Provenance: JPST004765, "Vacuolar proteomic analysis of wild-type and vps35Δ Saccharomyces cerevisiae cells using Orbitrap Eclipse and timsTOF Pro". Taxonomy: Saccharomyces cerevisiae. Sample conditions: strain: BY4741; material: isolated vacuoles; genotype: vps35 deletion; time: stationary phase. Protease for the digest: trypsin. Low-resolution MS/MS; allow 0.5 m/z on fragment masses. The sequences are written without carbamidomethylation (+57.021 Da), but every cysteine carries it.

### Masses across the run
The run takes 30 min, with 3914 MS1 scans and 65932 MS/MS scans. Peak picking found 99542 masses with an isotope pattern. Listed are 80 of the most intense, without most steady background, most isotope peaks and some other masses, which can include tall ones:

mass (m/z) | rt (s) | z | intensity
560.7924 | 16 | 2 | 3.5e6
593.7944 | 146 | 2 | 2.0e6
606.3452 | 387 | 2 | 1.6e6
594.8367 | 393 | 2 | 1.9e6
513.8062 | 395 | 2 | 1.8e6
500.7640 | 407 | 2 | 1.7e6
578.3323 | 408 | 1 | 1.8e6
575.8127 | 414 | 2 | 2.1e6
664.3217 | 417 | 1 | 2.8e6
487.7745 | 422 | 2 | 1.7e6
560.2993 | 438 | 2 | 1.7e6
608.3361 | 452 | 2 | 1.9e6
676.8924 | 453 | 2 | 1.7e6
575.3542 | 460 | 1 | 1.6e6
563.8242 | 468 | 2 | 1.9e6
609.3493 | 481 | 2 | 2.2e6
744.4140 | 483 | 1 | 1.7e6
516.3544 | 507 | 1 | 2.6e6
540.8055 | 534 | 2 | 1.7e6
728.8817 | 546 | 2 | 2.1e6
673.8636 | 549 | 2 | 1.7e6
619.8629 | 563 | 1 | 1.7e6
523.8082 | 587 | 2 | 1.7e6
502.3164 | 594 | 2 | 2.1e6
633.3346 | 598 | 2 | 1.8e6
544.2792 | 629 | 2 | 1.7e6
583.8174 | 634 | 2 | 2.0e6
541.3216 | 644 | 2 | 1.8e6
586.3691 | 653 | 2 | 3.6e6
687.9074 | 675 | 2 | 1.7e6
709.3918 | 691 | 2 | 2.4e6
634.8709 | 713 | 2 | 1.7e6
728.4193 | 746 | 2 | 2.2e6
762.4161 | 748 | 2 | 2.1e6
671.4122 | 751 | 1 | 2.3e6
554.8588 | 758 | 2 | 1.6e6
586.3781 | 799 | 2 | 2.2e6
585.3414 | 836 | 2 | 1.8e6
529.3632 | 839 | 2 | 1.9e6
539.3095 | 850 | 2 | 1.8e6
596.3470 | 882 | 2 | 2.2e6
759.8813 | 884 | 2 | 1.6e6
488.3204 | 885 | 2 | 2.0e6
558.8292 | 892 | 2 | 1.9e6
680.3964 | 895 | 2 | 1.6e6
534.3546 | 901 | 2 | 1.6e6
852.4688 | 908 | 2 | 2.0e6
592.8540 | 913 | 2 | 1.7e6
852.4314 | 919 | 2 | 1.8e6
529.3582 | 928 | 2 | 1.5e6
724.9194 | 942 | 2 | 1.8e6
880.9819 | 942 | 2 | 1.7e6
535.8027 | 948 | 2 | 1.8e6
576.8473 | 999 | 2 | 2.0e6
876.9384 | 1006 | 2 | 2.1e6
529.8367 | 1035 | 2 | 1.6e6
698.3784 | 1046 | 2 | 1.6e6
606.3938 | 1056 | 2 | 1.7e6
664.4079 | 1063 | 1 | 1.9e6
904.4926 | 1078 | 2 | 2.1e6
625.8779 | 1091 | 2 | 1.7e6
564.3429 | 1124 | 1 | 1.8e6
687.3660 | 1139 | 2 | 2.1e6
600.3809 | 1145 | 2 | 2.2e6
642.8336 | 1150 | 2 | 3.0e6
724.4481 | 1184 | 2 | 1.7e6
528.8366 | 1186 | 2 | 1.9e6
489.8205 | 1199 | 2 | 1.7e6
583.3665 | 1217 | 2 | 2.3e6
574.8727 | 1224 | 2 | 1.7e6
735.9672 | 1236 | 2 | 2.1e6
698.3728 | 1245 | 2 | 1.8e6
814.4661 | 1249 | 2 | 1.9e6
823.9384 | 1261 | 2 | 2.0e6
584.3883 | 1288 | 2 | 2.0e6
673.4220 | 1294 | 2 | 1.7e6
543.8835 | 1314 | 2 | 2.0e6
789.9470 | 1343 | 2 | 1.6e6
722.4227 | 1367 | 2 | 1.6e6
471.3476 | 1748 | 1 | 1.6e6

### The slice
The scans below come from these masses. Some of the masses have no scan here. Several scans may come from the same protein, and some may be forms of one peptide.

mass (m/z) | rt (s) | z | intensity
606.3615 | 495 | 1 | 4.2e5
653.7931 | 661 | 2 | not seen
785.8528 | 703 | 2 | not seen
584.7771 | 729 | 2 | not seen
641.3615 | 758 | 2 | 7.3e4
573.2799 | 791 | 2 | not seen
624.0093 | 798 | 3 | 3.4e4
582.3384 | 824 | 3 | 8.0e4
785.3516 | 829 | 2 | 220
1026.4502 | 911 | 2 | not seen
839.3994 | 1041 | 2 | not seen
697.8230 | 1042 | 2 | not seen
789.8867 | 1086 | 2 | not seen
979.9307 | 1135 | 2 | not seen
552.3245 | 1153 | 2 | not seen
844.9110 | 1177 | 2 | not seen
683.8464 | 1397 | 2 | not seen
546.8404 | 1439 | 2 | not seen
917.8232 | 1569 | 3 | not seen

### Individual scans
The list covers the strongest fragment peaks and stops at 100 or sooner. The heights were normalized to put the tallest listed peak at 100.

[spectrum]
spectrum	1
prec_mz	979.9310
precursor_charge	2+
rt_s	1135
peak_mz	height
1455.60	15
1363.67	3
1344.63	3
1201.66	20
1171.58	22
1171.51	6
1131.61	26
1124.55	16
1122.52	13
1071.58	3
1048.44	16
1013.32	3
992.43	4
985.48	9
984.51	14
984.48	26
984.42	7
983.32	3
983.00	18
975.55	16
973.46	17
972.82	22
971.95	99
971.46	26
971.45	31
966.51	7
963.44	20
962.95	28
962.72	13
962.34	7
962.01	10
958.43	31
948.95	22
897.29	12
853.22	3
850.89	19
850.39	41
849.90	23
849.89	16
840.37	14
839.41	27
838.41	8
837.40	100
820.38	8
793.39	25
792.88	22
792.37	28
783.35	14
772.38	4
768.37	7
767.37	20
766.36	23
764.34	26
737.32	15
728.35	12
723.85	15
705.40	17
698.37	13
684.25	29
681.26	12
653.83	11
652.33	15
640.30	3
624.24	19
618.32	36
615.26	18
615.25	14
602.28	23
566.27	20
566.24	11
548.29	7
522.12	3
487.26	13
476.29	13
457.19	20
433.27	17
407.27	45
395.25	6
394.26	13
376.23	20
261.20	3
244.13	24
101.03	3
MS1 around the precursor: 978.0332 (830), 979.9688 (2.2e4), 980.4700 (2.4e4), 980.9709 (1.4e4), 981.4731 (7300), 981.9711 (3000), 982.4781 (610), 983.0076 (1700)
Matched peaks: 244.13 y2 +PK, 407.27 y3 +Y, 766.36 y6 +DDE, 837.40 y7 +A, 984.48 y8 +F, 1455.60 y12, 728.35 y12(2+), 792.37 y13(2+) +Q, 849.90 y14(2+) +D, 261.20 b2 +FI, 376.23 b3 +D, 618.32 b5 +QN, 975.55 b8 +GNW, 1122.52 b9 +F, 820.38 y7-17, 966.51 y8-18, 487.26 b4-17, 772.38 b7-17, 958.43 b8-17, 476.29 a4, 838.41 y7 M+1
Leading candidate: FIDQNGNWFADDEYPK (confidence 99%)
Protein: ULP1-interacting protein 4 (UIP4, Q08926)

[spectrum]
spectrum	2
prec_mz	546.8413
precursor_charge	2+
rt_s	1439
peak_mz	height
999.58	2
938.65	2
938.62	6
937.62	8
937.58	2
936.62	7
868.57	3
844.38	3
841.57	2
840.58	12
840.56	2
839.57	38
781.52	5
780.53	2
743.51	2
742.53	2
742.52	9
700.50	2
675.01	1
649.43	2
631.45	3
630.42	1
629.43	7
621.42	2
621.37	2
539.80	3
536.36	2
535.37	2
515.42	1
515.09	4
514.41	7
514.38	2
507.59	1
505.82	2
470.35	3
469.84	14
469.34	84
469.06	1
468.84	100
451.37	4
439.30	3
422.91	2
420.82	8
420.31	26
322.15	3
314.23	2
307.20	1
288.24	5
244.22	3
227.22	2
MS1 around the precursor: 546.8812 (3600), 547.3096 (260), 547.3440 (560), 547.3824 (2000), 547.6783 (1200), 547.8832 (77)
Matched peaks: 288.24 y2 +IR, 514.41 y4 +LL, 629.43 y5 +D, 742.52 y6 +L, 839.57 y7 +P, 420.31 y7(2+), 936.62 y8 +P, 468.84 y8(2+), 630.42 y5 M+1, 840.56 y7 M+1, 937.58 y8 M+1
Leading candidate: GVPPLDLLIR (confidence 99%)
Protein: Dehydrodolichyl diphosphate synthase complex subunit RER2 (RER2, P35196)

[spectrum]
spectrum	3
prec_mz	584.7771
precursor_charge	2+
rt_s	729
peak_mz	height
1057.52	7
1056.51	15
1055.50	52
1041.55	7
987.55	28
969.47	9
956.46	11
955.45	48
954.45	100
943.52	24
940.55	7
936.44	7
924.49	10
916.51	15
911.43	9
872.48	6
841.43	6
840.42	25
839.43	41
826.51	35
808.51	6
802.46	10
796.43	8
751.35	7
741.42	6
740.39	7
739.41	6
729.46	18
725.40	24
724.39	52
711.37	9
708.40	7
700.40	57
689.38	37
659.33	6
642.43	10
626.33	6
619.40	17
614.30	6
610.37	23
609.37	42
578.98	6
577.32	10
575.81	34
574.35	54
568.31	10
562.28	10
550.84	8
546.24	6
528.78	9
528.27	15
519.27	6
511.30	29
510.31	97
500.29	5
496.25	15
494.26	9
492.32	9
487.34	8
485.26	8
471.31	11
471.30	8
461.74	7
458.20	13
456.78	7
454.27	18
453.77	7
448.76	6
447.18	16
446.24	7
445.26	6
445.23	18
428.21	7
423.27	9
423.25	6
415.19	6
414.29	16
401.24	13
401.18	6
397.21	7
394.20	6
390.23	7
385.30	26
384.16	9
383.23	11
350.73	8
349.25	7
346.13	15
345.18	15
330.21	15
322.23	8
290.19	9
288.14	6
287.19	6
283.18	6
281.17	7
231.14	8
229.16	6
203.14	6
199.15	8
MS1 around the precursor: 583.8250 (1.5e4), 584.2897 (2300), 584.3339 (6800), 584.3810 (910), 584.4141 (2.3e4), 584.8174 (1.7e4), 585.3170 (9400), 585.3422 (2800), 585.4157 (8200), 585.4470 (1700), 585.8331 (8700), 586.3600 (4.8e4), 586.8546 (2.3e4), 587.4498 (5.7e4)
Matched peaks: 322.23 y2 +FR, 423.27 y3 +T, 510.31 y4 +S, 609.37 y5 +V, 724.39 y6 +D, 839.43 y7 +D, 954.45 y8 +D, 1055.50 y9 +T, 528.27 y9(2+), 330.21 b3 +LTD, 445.23 b4 +D, 659.33 b6 +DV, 492.32 y4-18, 936.44 y8-18, 575.81 parent-18(2+), 511.30 y4 M+1, 725.40 y6 M+1, 840.42 y7 M+1, 955.45 y8 M+1, 1056.51 y9 M+1
Leading candidate: LTDDDVSTFR (confidence 99%)
Protein: Trans-acting factor D (RAF1, Q06891)

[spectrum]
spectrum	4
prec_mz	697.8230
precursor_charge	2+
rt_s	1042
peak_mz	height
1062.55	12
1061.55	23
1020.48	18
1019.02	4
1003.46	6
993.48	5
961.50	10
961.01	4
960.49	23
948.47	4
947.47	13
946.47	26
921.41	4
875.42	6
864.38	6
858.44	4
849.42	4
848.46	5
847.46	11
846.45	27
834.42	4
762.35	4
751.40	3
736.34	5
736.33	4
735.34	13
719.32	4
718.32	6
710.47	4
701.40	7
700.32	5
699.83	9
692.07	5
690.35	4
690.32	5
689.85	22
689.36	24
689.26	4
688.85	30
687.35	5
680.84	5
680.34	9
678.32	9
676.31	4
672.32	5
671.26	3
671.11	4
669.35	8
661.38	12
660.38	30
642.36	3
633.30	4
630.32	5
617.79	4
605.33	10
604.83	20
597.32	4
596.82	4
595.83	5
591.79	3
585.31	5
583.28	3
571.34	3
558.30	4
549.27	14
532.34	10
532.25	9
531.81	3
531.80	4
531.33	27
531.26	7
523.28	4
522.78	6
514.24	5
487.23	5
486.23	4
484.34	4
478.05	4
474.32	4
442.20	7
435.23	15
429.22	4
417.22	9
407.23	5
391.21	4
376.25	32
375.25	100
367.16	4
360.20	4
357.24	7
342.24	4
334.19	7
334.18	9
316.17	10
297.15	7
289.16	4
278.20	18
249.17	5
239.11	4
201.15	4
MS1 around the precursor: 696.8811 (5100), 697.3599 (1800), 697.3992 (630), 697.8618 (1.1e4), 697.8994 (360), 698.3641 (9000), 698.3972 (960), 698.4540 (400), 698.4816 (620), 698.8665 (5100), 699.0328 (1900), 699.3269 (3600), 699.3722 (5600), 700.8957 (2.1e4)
Matched peaks: 278.20 y2 +MK, 375.25 y3 +P, 474.32 y4 +V, 531.33 y5 +G, 660.38 y6 +E, 846.45 y7 +W, 960.49 y8 +N, 1061.55 y9 +T, 604.83 y10(2+) +F, 669.35 y11(2+) +E, 334.18 b3 +GEF, 435.23 b4 +T, 549.27 b5 +N, 735.34 b6 +W, 864.38 b7 +E, 921.41 b8 +G, 1020.48 b9 +V, 357.24 y3-18, 642.36 y6-18, 316.17 b3-18, 417.22 b4-18, 718.32 b6-17, 1003.46 b9-17, 407.23 a4, 688.85 parent-18(2+), 376.25 y3 M+1, 661.38 y6 M+1, 736.33 b6 M+1, 847.46 y7 M+1, 1062.55 y9 M+1
Leading candidate: GEFTNWEGVPMK (confidence 99%)
Protein: ULP1-interacting protein 4 (UIP4, Q08926)

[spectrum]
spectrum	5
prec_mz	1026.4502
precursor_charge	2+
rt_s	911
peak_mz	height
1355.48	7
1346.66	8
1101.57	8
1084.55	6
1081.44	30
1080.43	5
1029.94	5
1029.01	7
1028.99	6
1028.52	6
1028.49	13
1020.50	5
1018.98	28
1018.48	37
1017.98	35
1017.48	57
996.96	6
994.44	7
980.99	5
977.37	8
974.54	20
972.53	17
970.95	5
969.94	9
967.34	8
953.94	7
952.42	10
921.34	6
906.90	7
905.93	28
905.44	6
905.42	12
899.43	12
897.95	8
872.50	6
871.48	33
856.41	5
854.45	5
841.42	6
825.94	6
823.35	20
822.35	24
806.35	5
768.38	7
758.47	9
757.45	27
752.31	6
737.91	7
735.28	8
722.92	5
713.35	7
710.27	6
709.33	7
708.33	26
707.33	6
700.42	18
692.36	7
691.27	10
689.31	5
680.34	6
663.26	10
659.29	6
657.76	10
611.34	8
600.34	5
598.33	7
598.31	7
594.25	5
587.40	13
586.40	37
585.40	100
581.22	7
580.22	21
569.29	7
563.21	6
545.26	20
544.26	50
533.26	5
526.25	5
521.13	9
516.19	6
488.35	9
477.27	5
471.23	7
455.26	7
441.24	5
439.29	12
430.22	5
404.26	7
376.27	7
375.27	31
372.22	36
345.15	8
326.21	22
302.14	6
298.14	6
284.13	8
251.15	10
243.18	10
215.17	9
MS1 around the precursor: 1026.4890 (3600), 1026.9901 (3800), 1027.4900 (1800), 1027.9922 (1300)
Matched peaks: 375.27 y3 +DLK, 488.35 y4 +I, 585.40 y5 +P, 700.42 y6 +D, 757.45 y7 +G, 871.48 y8 +N, 972.53 y9 +T, 1101.57 y10 +E, 905.42 y16(2+), 969.94 y17(2+) +E, 243.18 b2 +LE, 372.22 b3 +E, 544.26 b5 +GD, 707.33 b6 +Y, 822.35 b7 +D, 1080.43 b9 +EE, 471.23 y4-17, 854.45 y8-17, 1084.55 y10-17, 526.25 b5-18, 689.31 b6-18, 215.17 a2, 516.19 a5, 1017.48 parent-18(2+), 376.27 y3 M+1, 545.26 b5 M+1, 586.40 y5 M+1, 758.47 y7 M+1, 872.50 y8 M+1
Leading candidate: LEEGDYDEETNGDPIDLK (confidence 99%)
Protein: Dehydrodolichyl diphosphate synthase complex subunit RER2 (RER2, P35196)

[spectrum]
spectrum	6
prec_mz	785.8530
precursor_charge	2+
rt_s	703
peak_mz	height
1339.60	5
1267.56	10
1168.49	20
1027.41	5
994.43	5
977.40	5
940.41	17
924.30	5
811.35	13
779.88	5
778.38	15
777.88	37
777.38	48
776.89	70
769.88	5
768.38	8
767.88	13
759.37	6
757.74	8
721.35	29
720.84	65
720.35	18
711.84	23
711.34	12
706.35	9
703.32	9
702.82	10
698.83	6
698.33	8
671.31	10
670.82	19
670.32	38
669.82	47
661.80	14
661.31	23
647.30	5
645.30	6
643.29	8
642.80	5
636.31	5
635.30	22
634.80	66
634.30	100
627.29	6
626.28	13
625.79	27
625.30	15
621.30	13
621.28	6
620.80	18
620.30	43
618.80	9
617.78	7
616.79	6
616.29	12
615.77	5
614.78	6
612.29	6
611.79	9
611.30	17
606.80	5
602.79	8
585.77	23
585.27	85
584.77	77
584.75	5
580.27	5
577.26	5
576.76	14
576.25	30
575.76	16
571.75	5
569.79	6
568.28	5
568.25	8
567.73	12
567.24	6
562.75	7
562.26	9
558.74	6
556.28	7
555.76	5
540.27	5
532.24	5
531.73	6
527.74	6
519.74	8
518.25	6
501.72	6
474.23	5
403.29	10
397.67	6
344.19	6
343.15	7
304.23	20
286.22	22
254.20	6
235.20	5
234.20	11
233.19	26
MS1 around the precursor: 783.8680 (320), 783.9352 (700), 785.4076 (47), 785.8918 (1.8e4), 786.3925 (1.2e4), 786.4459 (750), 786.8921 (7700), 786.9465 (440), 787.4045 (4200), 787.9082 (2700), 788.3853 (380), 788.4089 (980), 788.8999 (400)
Matched peaks: 233.19 y2 +TL, 304.23 y3 +A, 403.29 y4 +V, 721.35 y13(2+), 811.35 b7, 940.41 b8 +E, 1168.49 b10 +NN, 584.77 b10(2+), 1267.56 b11 +V, 634.30 b11(2+), 669.82 b12(2+) +A, 720.35 b13(2+) +T, 286.22 y3-18, 776.89 parent-18(2+)
Leading candidate: EVDEHSNENNVATL (confidence 99%)
Protein: ULP1-interacting protein 4 (UIP4, Q08926)

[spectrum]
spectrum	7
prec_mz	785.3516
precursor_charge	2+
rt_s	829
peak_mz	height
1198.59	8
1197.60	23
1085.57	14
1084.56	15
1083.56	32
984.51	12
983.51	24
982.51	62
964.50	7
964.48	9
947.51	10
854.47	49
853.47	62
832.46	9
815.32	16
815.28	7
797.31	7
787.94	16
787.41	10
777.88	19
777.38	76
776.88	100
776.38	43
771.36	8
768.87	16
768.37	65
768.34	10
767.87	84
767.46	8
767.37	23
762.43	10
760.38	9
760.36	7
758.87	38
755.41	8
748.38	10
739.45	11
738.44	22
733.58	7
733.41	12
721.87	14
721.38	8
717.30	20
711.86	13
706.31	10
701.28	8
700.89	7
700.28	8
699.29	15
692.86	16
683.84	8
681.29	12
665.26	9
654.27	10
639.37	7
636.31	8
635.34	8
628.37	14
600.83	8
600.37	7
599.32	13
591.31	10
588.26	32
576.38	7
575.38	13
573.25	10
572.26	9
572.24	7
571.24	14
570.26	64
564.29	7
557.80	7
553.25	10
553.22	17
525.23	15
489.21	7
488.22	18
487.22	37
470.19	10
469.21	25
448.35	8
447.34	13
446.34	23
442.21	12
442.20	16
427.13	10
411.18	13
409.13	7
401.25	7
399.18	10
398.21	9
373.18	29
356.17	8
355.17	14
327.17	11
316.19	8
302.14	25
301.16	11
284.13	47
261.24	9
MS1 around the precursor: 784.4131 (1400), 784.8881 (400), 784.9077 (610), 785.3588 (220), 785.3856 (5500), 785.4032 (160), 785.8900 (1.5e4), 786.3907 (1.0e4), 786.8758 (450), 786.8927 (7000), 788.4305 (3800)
Matched peaks: 446.34 y4, 575.38 y5 +E, 738.44 y6 +Y, 853.47 y7 +D, 982.51 y8 +E, 1083.56 y9 +T, 1197.60 y10 +N, 599.32 y10(2+), 302.14 b3 +EGD, 373.18 b4 +A, 487.22 b5 +N, 588.26 b6 +T, 717.30 b7 +E, 832.46 b8 +D, 721.38 y6-17, 964.48 y8-18, 284.13 b3-18, 355.17 b4-18, 469.21 b5-18, 570.26 b6-18, 699.29 b7-18, 815.32 b8-17, 776.38 parent-18(2+), 739.45 y6 M+1, 983.51 y8 M+1, 1084.56 y9 M+1, 1198.59 y10 M+1
Leading candidate: EGDANTEDYESVLK (confidence 99%)
Protein: ULP1-interacting protein 4 (UIP4, Q08926)

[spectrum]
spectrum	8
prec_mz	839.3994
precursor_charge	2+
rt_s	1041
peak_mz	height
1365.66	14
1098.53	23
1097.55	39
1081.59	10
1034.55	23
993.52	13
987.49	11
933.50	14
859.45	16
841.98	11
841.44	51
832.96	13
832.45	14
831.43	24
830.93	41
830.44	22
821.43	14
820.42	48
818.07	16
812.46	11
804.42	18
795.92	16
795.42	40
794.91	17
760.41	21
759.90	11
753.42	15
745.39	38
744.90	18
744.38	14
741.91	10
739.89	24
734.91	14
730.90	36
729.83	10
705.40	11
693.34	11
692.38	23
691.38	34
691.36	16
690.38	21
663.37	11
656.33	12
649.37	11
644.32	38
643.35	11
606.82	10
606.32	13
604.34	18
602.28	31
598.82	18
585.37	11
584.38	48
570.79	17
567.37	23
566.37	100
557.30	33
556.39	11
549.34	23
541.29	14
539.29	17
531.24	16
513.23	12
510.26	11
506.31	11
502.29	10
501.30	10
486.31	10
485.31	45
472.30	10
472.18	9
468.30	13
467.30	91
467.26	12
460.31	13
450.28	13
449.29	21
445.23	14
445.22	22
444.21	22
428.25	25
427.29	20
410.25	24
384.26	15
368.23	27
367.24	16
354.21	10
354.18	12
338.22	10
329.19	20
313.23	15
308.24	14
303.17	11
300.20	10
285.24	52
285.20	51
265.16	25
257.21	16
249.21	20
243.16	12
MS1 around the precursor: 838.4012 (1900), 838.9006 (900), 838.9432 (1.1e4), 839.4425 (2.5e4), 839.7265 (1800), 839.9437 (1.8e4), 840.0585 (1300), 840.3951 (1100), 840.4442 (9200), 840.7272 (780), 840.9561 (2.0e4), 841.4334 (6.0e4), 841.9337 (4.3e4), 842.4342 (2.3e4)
Matched peaks: 354.18 y3 +YTA, 467.30 y4 +L, 604.34 y5 +H, 691.38 y6 +S, 820.42 y7 +E, 933.50 y8 +L, 1034.55 y9 +T, 1365.66 y12 +DES, 739.89 y13(2+) +I, 313.23 b4, 428.25 b5 +D, 557.30 b6 +E, 644.32 b7 +S, 745.39 b8 +T, 987.49 b10 +LE, 449.29 y4-18, 410.25 b5-18, 539.29 b6-18, 285.24 a4, 468.30 y4 M+1, 821.43 y7 M+1
Leading candidate: GAAIDESTLESHLYTA (confidence 99%)
Protein: Dehydrodolichyl diphosphate synthase complex subunit RER2 (RER2, P35196)

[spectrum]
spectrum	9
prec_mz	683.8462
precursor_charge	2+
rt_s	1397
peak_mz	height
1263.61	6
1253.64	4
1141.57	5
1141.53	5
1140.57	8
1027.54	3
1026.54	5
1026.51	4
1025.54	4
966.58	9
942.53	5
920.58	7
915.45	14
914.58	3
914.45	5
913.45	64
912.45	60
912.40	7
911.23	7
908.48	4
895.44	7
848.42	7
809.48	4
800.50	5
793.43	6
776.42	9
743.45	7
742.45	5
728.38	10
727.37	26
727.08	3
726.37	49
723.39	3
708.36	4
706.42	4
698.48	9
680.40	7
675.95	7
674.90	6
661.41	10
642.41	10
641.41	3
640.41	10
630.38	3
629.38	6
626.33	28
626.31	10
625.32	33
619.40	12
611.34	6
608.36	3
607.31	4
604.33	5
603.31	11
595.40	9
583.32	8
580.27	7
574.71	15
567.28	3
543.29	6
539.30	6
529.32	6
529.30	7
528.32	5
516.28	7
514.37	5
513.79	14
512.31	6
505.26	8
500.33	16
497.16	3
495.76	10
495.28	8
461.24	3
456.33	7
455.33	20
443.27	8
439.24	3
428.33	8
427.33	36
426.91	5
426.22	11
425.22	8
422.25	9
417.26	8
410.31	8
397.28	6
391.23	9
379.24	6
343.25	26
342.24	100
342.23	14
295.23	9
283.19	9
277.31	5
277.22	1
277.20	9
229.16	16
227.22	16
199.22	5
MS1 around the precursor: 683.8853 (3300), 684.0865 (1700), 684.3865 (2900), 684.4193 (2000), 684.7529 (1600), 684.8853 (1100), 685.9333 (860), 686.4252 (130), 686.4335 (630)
Matched peaks: 391.23 y3 +DEK, 625.32 y5 +SF, 726.37 y6 +T, 912.45 y7 +W, 1025.54 y8 +I, 1140.57 y9 +D, 1253.64 y10 +L, 227.22 b2 +LL, 342.24 b3 +D, 455.33 b4 +I, 641.41 b5 +W, 742.45 b6 +T, 607.31 y5-18, 708.36 y6-18, 895.44 y7-17, 199.22 a2, 427.33 a4, 674.90 parent-18(2+), 456.33 b4 M+1, 626.31 y5 M+1, 1141.53 y9 M+1
Leading candidate: LLDIWTSFDEK (confidence 90%)
Protein: Transcription factor tau 138 kDa subunit (TFC3, P34111)

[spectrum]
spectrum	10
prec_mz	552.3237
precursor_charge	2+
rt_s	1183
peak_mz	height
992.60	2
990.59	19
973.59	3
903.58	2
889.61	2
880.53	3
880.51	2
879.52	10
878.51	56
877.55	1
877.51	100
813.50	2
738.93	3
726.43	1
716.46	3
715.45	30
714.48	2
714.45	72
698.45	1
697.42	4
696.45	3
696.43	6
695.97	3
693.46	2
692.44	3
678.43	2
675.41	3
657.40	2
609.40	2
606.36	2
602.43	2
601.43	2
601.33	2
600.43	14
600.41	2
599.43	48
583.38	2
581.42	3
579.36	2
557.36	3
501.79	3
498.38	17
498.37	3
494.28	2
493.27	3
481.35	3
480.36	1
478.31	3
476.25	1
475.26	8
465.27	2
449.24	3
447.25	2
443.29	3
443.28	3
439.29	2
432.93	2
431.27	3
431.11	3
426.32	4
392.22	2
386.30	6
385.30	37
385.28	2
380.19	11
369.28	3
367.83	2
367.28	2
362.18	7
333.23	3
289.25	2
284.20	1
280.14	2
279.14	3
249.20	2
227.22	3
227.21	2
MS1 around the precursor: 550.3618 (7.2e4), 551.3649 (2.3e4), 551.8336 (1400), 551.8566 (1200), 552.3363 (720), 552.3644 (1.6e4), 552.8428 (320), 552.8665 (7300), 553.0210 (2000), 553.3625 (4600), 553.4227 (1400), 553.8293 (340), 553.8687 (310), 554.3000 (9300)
Matched peaks: 385.30 y3 +PLR, 498.38 y4 +L, 599.43 y5 +T, 714.45 y6 +D, 877.51 y7 +Y, 439.29 y7(2+), 990.59 y8 +L, 227.22 b2 +LL, 606.36 b5 +YDT, 367.28 y3-18, 481.35 y4-17, 581.42 y5-18, 696.43 y6-18, 973.59 y8-17, 362.18 a3, 386.30 y3 M+1, 600.41 y5 M+1
Leading candidate: LLYDTLPLR (confidence 99%)
Protein: Trans-acting factor D (RAF1, Q06891)

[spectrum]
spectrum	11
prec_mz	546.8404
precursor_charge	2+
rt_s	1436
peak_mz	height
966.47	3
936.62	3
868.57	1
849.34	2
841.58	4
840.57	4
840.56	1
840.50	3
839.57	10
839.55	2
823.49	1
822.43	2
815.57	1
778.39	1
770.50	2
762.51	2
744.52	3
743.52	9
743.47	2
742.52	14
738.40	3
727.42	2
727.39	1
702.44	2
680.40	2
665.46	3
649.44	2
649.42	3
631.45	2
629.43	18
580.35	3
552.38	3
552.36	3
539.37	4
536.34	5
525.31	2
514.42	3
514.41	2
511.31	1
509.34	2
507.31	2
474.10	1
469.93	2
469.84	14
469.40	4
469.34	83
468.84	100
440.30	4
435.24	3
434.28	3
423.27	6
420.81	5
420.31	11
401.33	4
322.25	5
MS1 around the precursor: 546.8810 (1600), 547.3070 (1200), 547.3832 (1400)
The same precursor as scan 2 and at about the same time. The peaks in common include that scan's y4, y5, y6, y7, y7(2+), y8 and y8(2+).
Matched peaks: 401.33 y3 +LIR, 514.42 y4 +L, 629.43 y5 +D, 742.52 y6 +L, 839.57 y7 +P, 420.31 y7(2+), 936.62 y8 +P, 468.84 y8(2+), 743.47 y6 M+1, 840.50 y7 M+1
Leading candidate: GVPPLDLLIR (confidence 99%)
Protein: Dehydrodolichyl diphosphate synthase complex subunit RER2 (RER2, P35196)

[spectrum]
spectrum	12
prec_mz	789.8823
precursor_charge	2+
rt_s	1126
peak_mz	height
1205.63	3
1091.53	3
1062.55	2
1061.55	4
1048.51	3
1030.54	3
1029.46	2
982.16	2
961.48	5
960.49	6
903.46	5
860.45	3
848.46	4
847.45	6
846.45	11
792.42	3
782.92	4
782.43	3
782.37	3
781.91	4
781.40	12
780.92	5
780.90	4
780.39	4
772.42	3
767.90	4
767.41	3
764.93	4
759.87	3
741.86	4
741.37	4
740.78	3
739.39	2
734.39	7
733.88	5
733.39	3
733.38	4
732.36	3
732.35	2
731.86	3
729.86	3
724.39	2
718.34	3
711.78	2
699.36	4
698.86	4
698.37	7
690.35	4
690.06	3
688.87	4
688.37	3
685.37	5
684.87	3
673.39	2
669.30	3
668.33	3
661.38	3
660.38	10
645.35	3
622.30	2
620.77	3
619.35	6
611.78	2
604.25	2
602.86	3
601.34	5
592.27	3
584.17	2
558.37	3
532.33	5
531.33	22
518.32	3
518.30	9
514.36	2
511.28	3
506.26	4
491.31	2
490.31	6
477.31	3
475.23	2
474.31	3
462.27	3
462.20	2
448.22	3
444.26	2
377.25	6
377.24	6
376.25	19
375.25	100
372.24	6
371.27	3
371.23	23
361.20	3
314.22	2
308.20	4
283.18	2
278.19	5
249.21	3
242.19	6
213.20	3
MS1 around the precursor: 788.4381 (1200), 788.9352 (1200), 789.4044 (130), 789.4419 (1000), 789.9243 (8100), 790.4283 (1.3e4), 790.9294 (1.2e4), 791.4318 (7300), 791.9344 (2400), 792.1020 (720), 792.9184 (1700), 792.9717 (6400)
Relative to scan 4, this peptide measures about 184.12 Da heavier. The peaks in common include that scan's y2, y3, y4, y5, y6, y7, y8 and y9. Moved by the same mass: scan 4's b3 to 518.30 (b5 here), b4 to 619.35 (b6 here), b5 to 733.38 (b7 here), b7 to 1048.51 (b9 here).
Matched peaks: 278.19 y2 +MK, 375.25 y3 +P, 474.31 y4 +V, 531.33 y5 +G, 660.38 y6 +E, 846.45 y7 +W, 960.49 y8 +N, 1061.55 y9 +T, 242.19 b3 +IAG, 371.23 b4 +E, 518.30 b5 +F, 619.35 b6 +T, 733.38 b7 +N, 1048.51 b9 +WE, 601.34 b6-18, 1030.54 b9-18, 490.31 a5, 376.25 y3 M+1, 532.33 y5 M+1, 661.38 y6 M+1, 847.45 y7 M+1, 1062.55 y9 M+1
Leading candidate: IAGEFTNWEGVPMK (confidence 99%)
Protein: ULP1-interacting protein 4 (UIP4, Q08926)

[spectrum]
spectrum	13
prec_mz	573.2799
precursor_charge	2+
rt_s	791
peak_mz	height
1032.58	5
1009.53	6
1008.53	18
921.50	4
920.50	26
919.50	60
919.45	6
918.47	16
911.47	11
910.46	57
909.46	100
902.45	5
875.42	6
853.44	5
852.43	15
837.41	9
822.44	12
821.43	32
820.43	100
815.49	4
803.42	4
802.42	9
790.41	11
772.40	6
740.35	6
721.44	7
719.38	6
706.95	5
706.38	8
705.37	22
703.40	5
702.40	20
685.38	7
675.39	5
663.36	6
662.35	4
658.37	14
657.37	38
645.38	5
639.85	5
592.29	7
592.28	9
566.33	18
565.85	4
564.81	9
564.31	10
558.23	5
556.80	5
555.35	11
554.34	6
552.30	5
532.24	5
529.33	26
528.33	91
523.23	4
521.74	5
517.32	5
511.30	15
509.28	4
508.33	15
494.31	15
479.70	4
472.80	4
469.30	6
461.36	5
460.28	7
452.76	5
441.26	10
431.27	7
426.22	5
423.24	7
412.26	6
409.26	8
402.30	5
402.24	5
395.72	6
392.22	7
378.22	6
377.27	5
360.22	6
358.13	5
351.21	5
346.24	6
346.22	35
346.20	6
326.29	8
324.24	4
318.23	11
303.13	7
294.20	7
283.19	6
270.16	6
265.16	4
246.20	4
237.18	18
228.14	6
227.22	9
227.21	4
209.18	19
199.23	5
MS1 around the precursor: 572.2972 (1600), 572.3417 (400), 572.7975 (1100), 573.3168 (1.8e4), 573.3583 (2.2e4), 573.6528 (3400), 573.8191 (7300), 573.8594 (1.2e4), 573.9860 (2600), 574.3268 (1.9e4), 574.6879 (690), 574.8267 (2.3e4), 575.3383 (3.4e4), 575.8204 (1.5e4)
Matched peaks: 346.22 y3 +GNR, 592.28 y5 +MD, 705.37 y6 +I, 852.43 y7 +F, 909.46 y8 +G, 1008.53 y9 +V, 237.18 b2 +HV, 294.20 b3 +G, 441.26 b4 +F, 554.34 b5 +I, 685.38 b6 +M, 423.24 b4-18, 209.18 a2, 564.31 parent-18(2+), 706.38 y6 M+1, 853.44 y7 M+1, 910.46 y8 M+1, 1009.53 y9 M+1
Leading candidate: HVGFIMDGNR (confidence 99%)
Protein: Dehydrodolichyl diphosphate synthase complex subunit RER2 (RER2, P35196)

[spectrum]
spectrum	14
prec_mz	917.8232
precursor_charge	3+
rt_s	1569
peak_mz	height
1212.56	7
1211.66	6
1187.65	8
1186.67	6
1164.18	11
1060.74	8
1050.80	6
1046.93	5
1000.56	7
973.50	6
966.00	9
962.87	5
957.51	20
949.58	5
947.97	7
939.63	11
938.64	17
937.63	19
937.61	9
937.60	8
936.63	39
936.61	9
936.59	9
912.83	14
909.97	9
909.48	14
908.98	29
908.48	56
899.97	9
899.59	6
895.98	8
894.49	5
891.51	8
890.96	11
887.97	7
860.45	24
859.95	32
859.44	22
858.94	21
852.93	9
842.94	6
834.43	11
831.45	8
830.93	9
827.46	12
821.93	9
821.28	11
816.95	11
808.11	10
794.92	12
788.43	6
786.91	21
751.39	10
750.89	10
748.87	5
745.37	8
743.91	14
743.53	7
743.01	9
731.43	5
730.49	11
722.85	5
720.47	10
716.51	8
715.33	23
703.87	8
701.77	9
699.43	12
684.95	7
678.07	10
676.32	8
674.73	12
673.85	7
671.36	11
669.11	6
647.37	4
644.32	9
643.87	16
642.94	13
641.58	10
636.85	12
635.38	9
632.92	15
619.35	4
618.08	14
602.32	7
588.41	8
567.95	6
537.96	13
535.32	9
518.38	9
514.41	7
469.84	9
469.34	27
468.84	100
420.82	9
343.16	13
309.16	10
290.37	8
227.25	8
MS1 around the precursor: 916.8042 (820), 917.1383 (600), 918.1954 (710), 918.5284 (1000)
Relative to scan 2, the neutral mass is about 1658.78 Da heavier. The peaks in common include that scan's y4, y8 and y8(2+).
Matched peaks: 514.41 y4, 936.63 y8, 468.84 y8(2+), 644.32 b7, 745.37 b8 +T, 794.92 b15(2+), 858.94 b17(2+) +AG, 908.48 b18(2+) +V, 937.60 y8 M+1
Leading candidate: GAAIDESTLESHLYTAGVPPLDLLIR (confidence 85%)
Protein: Dehydrodolichyl diphosphate synthase complex subunit RER2 (RER2, P35196)

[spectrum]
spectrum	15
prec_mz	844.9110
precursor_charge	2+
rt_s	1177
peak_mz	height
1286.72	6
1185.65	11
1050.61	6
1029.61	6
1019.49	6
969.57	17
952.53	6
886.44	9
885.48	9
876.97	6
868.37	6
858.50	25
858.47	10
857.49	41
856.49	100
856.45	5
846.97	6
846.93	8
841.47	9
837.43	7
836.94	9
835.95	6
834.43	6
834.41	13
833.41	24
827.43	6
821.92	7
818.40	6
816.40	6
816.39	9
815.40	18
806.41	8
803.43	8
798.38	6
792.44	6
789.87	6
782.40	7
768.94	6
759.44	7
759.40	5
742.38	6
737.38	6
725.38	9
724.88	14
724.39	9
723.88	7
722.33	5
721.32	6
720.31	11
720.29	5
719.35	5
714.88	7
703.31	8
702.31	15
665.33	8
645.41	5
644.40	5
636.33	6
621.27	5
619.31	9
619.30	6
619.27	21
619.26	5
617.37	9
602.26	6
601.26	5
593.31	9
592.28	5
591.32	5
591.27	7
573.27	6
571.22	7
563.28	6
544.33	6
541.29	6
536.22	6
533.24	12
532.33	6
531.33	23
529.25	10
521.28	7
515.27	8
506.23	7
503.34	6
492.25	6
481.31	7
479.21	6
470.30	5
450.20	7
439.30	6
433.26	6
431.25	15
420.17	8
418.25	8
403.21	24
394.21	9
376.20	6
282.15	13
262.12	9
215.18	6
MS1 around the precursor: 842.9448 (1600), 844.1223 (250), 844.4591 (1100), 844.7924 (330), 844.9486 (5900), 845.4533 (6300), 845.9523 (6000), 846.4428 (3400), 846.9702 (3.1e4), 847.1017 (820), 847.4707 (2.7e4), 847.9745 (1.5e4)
Matched peaks: 418.25 y3 +ENR, 531.33 y4 +L, 644.40 y5 +I, 759.44 y6 +D, 856.49 y7 +P, 969.57 y8 +L, 1185.65 y10 +DT, 593.31 y10(2+), 1286.72 y11 +T, 723.88 y12(2+) +C, 403.21 b3 +LEC, 619.27 b5 +TD, 720.31 b6 +T, 833.41 b7 +L, 742.38 y6-17, 952.53 y8-17, 601.26 b5-18, 702.31 b6-18, 815.40 b7-18, 215.18 a2, 591.27 a5, 532.33 y4 M+1, 721.32 b6 M+1, 816.39 b7-18 M+1, 834.41 b7 M+1, 857.49 y7 M+1
Leading candidate: LECTDTLPDILENR (confidence 99%)
Protein: Transcription factor tau 138 kDa subunit (TFC3, P34111)

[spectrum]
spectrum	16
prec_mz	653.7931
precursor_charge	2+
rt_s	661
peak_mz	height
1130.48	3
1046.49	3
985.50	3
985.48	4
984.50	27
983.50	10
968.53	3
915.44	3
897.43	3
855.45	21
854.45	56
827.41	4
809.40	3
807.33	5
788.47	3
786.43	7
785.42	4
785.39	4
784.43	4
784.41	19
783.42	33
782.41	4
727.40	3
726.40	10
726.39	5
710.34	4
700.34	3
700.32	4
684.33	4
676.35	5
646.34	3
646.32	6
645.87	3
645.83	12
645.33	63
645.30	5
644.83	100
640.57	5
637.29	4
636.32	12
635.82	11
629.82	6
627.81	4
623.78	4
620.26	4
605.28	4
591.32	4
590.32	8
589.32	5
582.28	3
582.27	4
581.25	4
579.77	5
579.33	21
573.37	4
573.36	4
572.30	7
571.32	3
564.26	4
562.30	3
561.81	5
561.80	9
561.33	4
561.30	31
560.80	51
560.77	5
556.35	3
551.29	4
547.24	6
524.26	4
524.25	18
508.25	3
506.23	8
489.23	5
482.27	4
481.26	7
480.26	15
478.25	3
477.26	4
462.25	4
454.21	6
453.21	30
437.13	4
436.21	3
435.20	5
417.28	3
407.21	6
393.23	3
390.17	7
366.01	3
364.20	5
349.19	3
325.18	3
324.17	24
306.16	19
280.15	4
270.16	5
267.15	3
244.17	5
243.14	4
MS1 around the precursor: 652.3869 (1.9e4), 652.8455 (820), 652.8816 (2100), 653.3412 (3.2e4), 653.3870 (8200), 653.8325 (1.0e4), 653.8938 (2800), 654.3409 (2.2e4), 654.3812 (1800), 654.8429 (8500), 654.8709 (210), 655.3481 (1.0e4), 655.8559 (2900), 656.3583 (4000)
Matched peaks: 393.23 y3 +MSR, 480.26 y4 +S, 579.33 y5 +V, 726.40 y6 +F, 783.42 y7 +G, 854.45 y8 +A, 983.50 y9 +E, 560.80 y10(2+) +H, 324.17 b3 +EGH, 453.21 b4 +E, 524.25 b5 +A, 581.25 b6 +G, 827.41 b8 +FV, 244.17 y2-18, 462.25 y4-18, 306.16 b3-18, 435.20 b4-18, 506.23 b5-18, 710.34 b7-18, 809.40 b8-18, 644.83 parent-18(2+), 454.21 b4 M+1, 727.40 y6 M+1, 784.41 y7 M+1, 855.45 y8 M+1
Leading candidate: EGHEAGFVSMSR (confidence 99%)
Protein: Dehydrodolichyl diphosphate synthase complex subunit RER2 (RER2, P35196)

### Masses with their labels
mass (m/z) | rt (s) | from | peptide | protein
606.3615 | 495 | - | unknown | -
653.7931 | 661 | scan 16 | EGHEAGFVSMSR | RER2
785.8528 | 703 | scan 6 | EVDEHSNENNVATL | UIP4
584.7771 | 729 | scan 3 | LTDDDVSTFR | RAF1
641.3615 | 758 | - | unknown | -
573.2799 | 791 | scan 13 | HVGFIMDGNR | RER2
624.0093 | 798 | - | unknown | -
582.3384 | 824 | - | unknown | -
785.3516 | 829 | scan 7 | EGDANTEDYESVLK | UIP4
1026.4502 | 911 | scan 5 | LEEGDYDEETNGDPIDLK | RER2
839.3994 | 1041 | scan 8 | GAAIDESTLESHLYTA | RER2
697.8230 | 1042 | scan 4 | GEFTNWEGVPMK | UIP4
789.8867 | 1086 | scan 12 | IAGEFTNWEGVPMK | UIP4
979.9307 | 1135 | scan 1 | FIDQNGNWFADDEYPK | UIP4
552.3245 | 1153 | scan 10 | LLYDTLPLR | RAF1
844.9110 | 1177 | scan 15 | LECTDTLPDILENR | TFC3
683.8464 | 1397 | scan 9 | LLDIWTSFDEK | TFC3
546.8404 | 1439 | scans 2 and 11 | GVPPLDLLIR | RER2
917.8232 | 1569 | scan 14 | GAAIDESTLESHLYTAGVPPLDLLIR | RER2

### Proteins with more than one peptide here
- Scans 1, 4, 6, 7 and 12: 5 peptides of ULP1-interacting protein 4 (UIP4, Q08926). These scans cover residues 18-31, 61-90 and 264-277 of its 304 residues.
- Scans 2, 5, 8, 11, 13, 14 and 16: 6 peptides of Dehydrodolichyl diphosphate synthase complex subunit RER2 (RER2, P35196). These scans cover residues 34-43, 55-66, 182-207 and 264-281 of its 286 residues.
- Scans 3 and 10: 2 peptides of Trans-acting factor D (RAF1, Q06891). These scans cover residues 22-31 and 59-67 of its 181 residues.
- Scans 9 and 15: 2 peptides of Transcription factor tau 138 kDa subunit (TFC3, P34111). These scans cover residues 826-836 and 957-970 of its 1160 residues.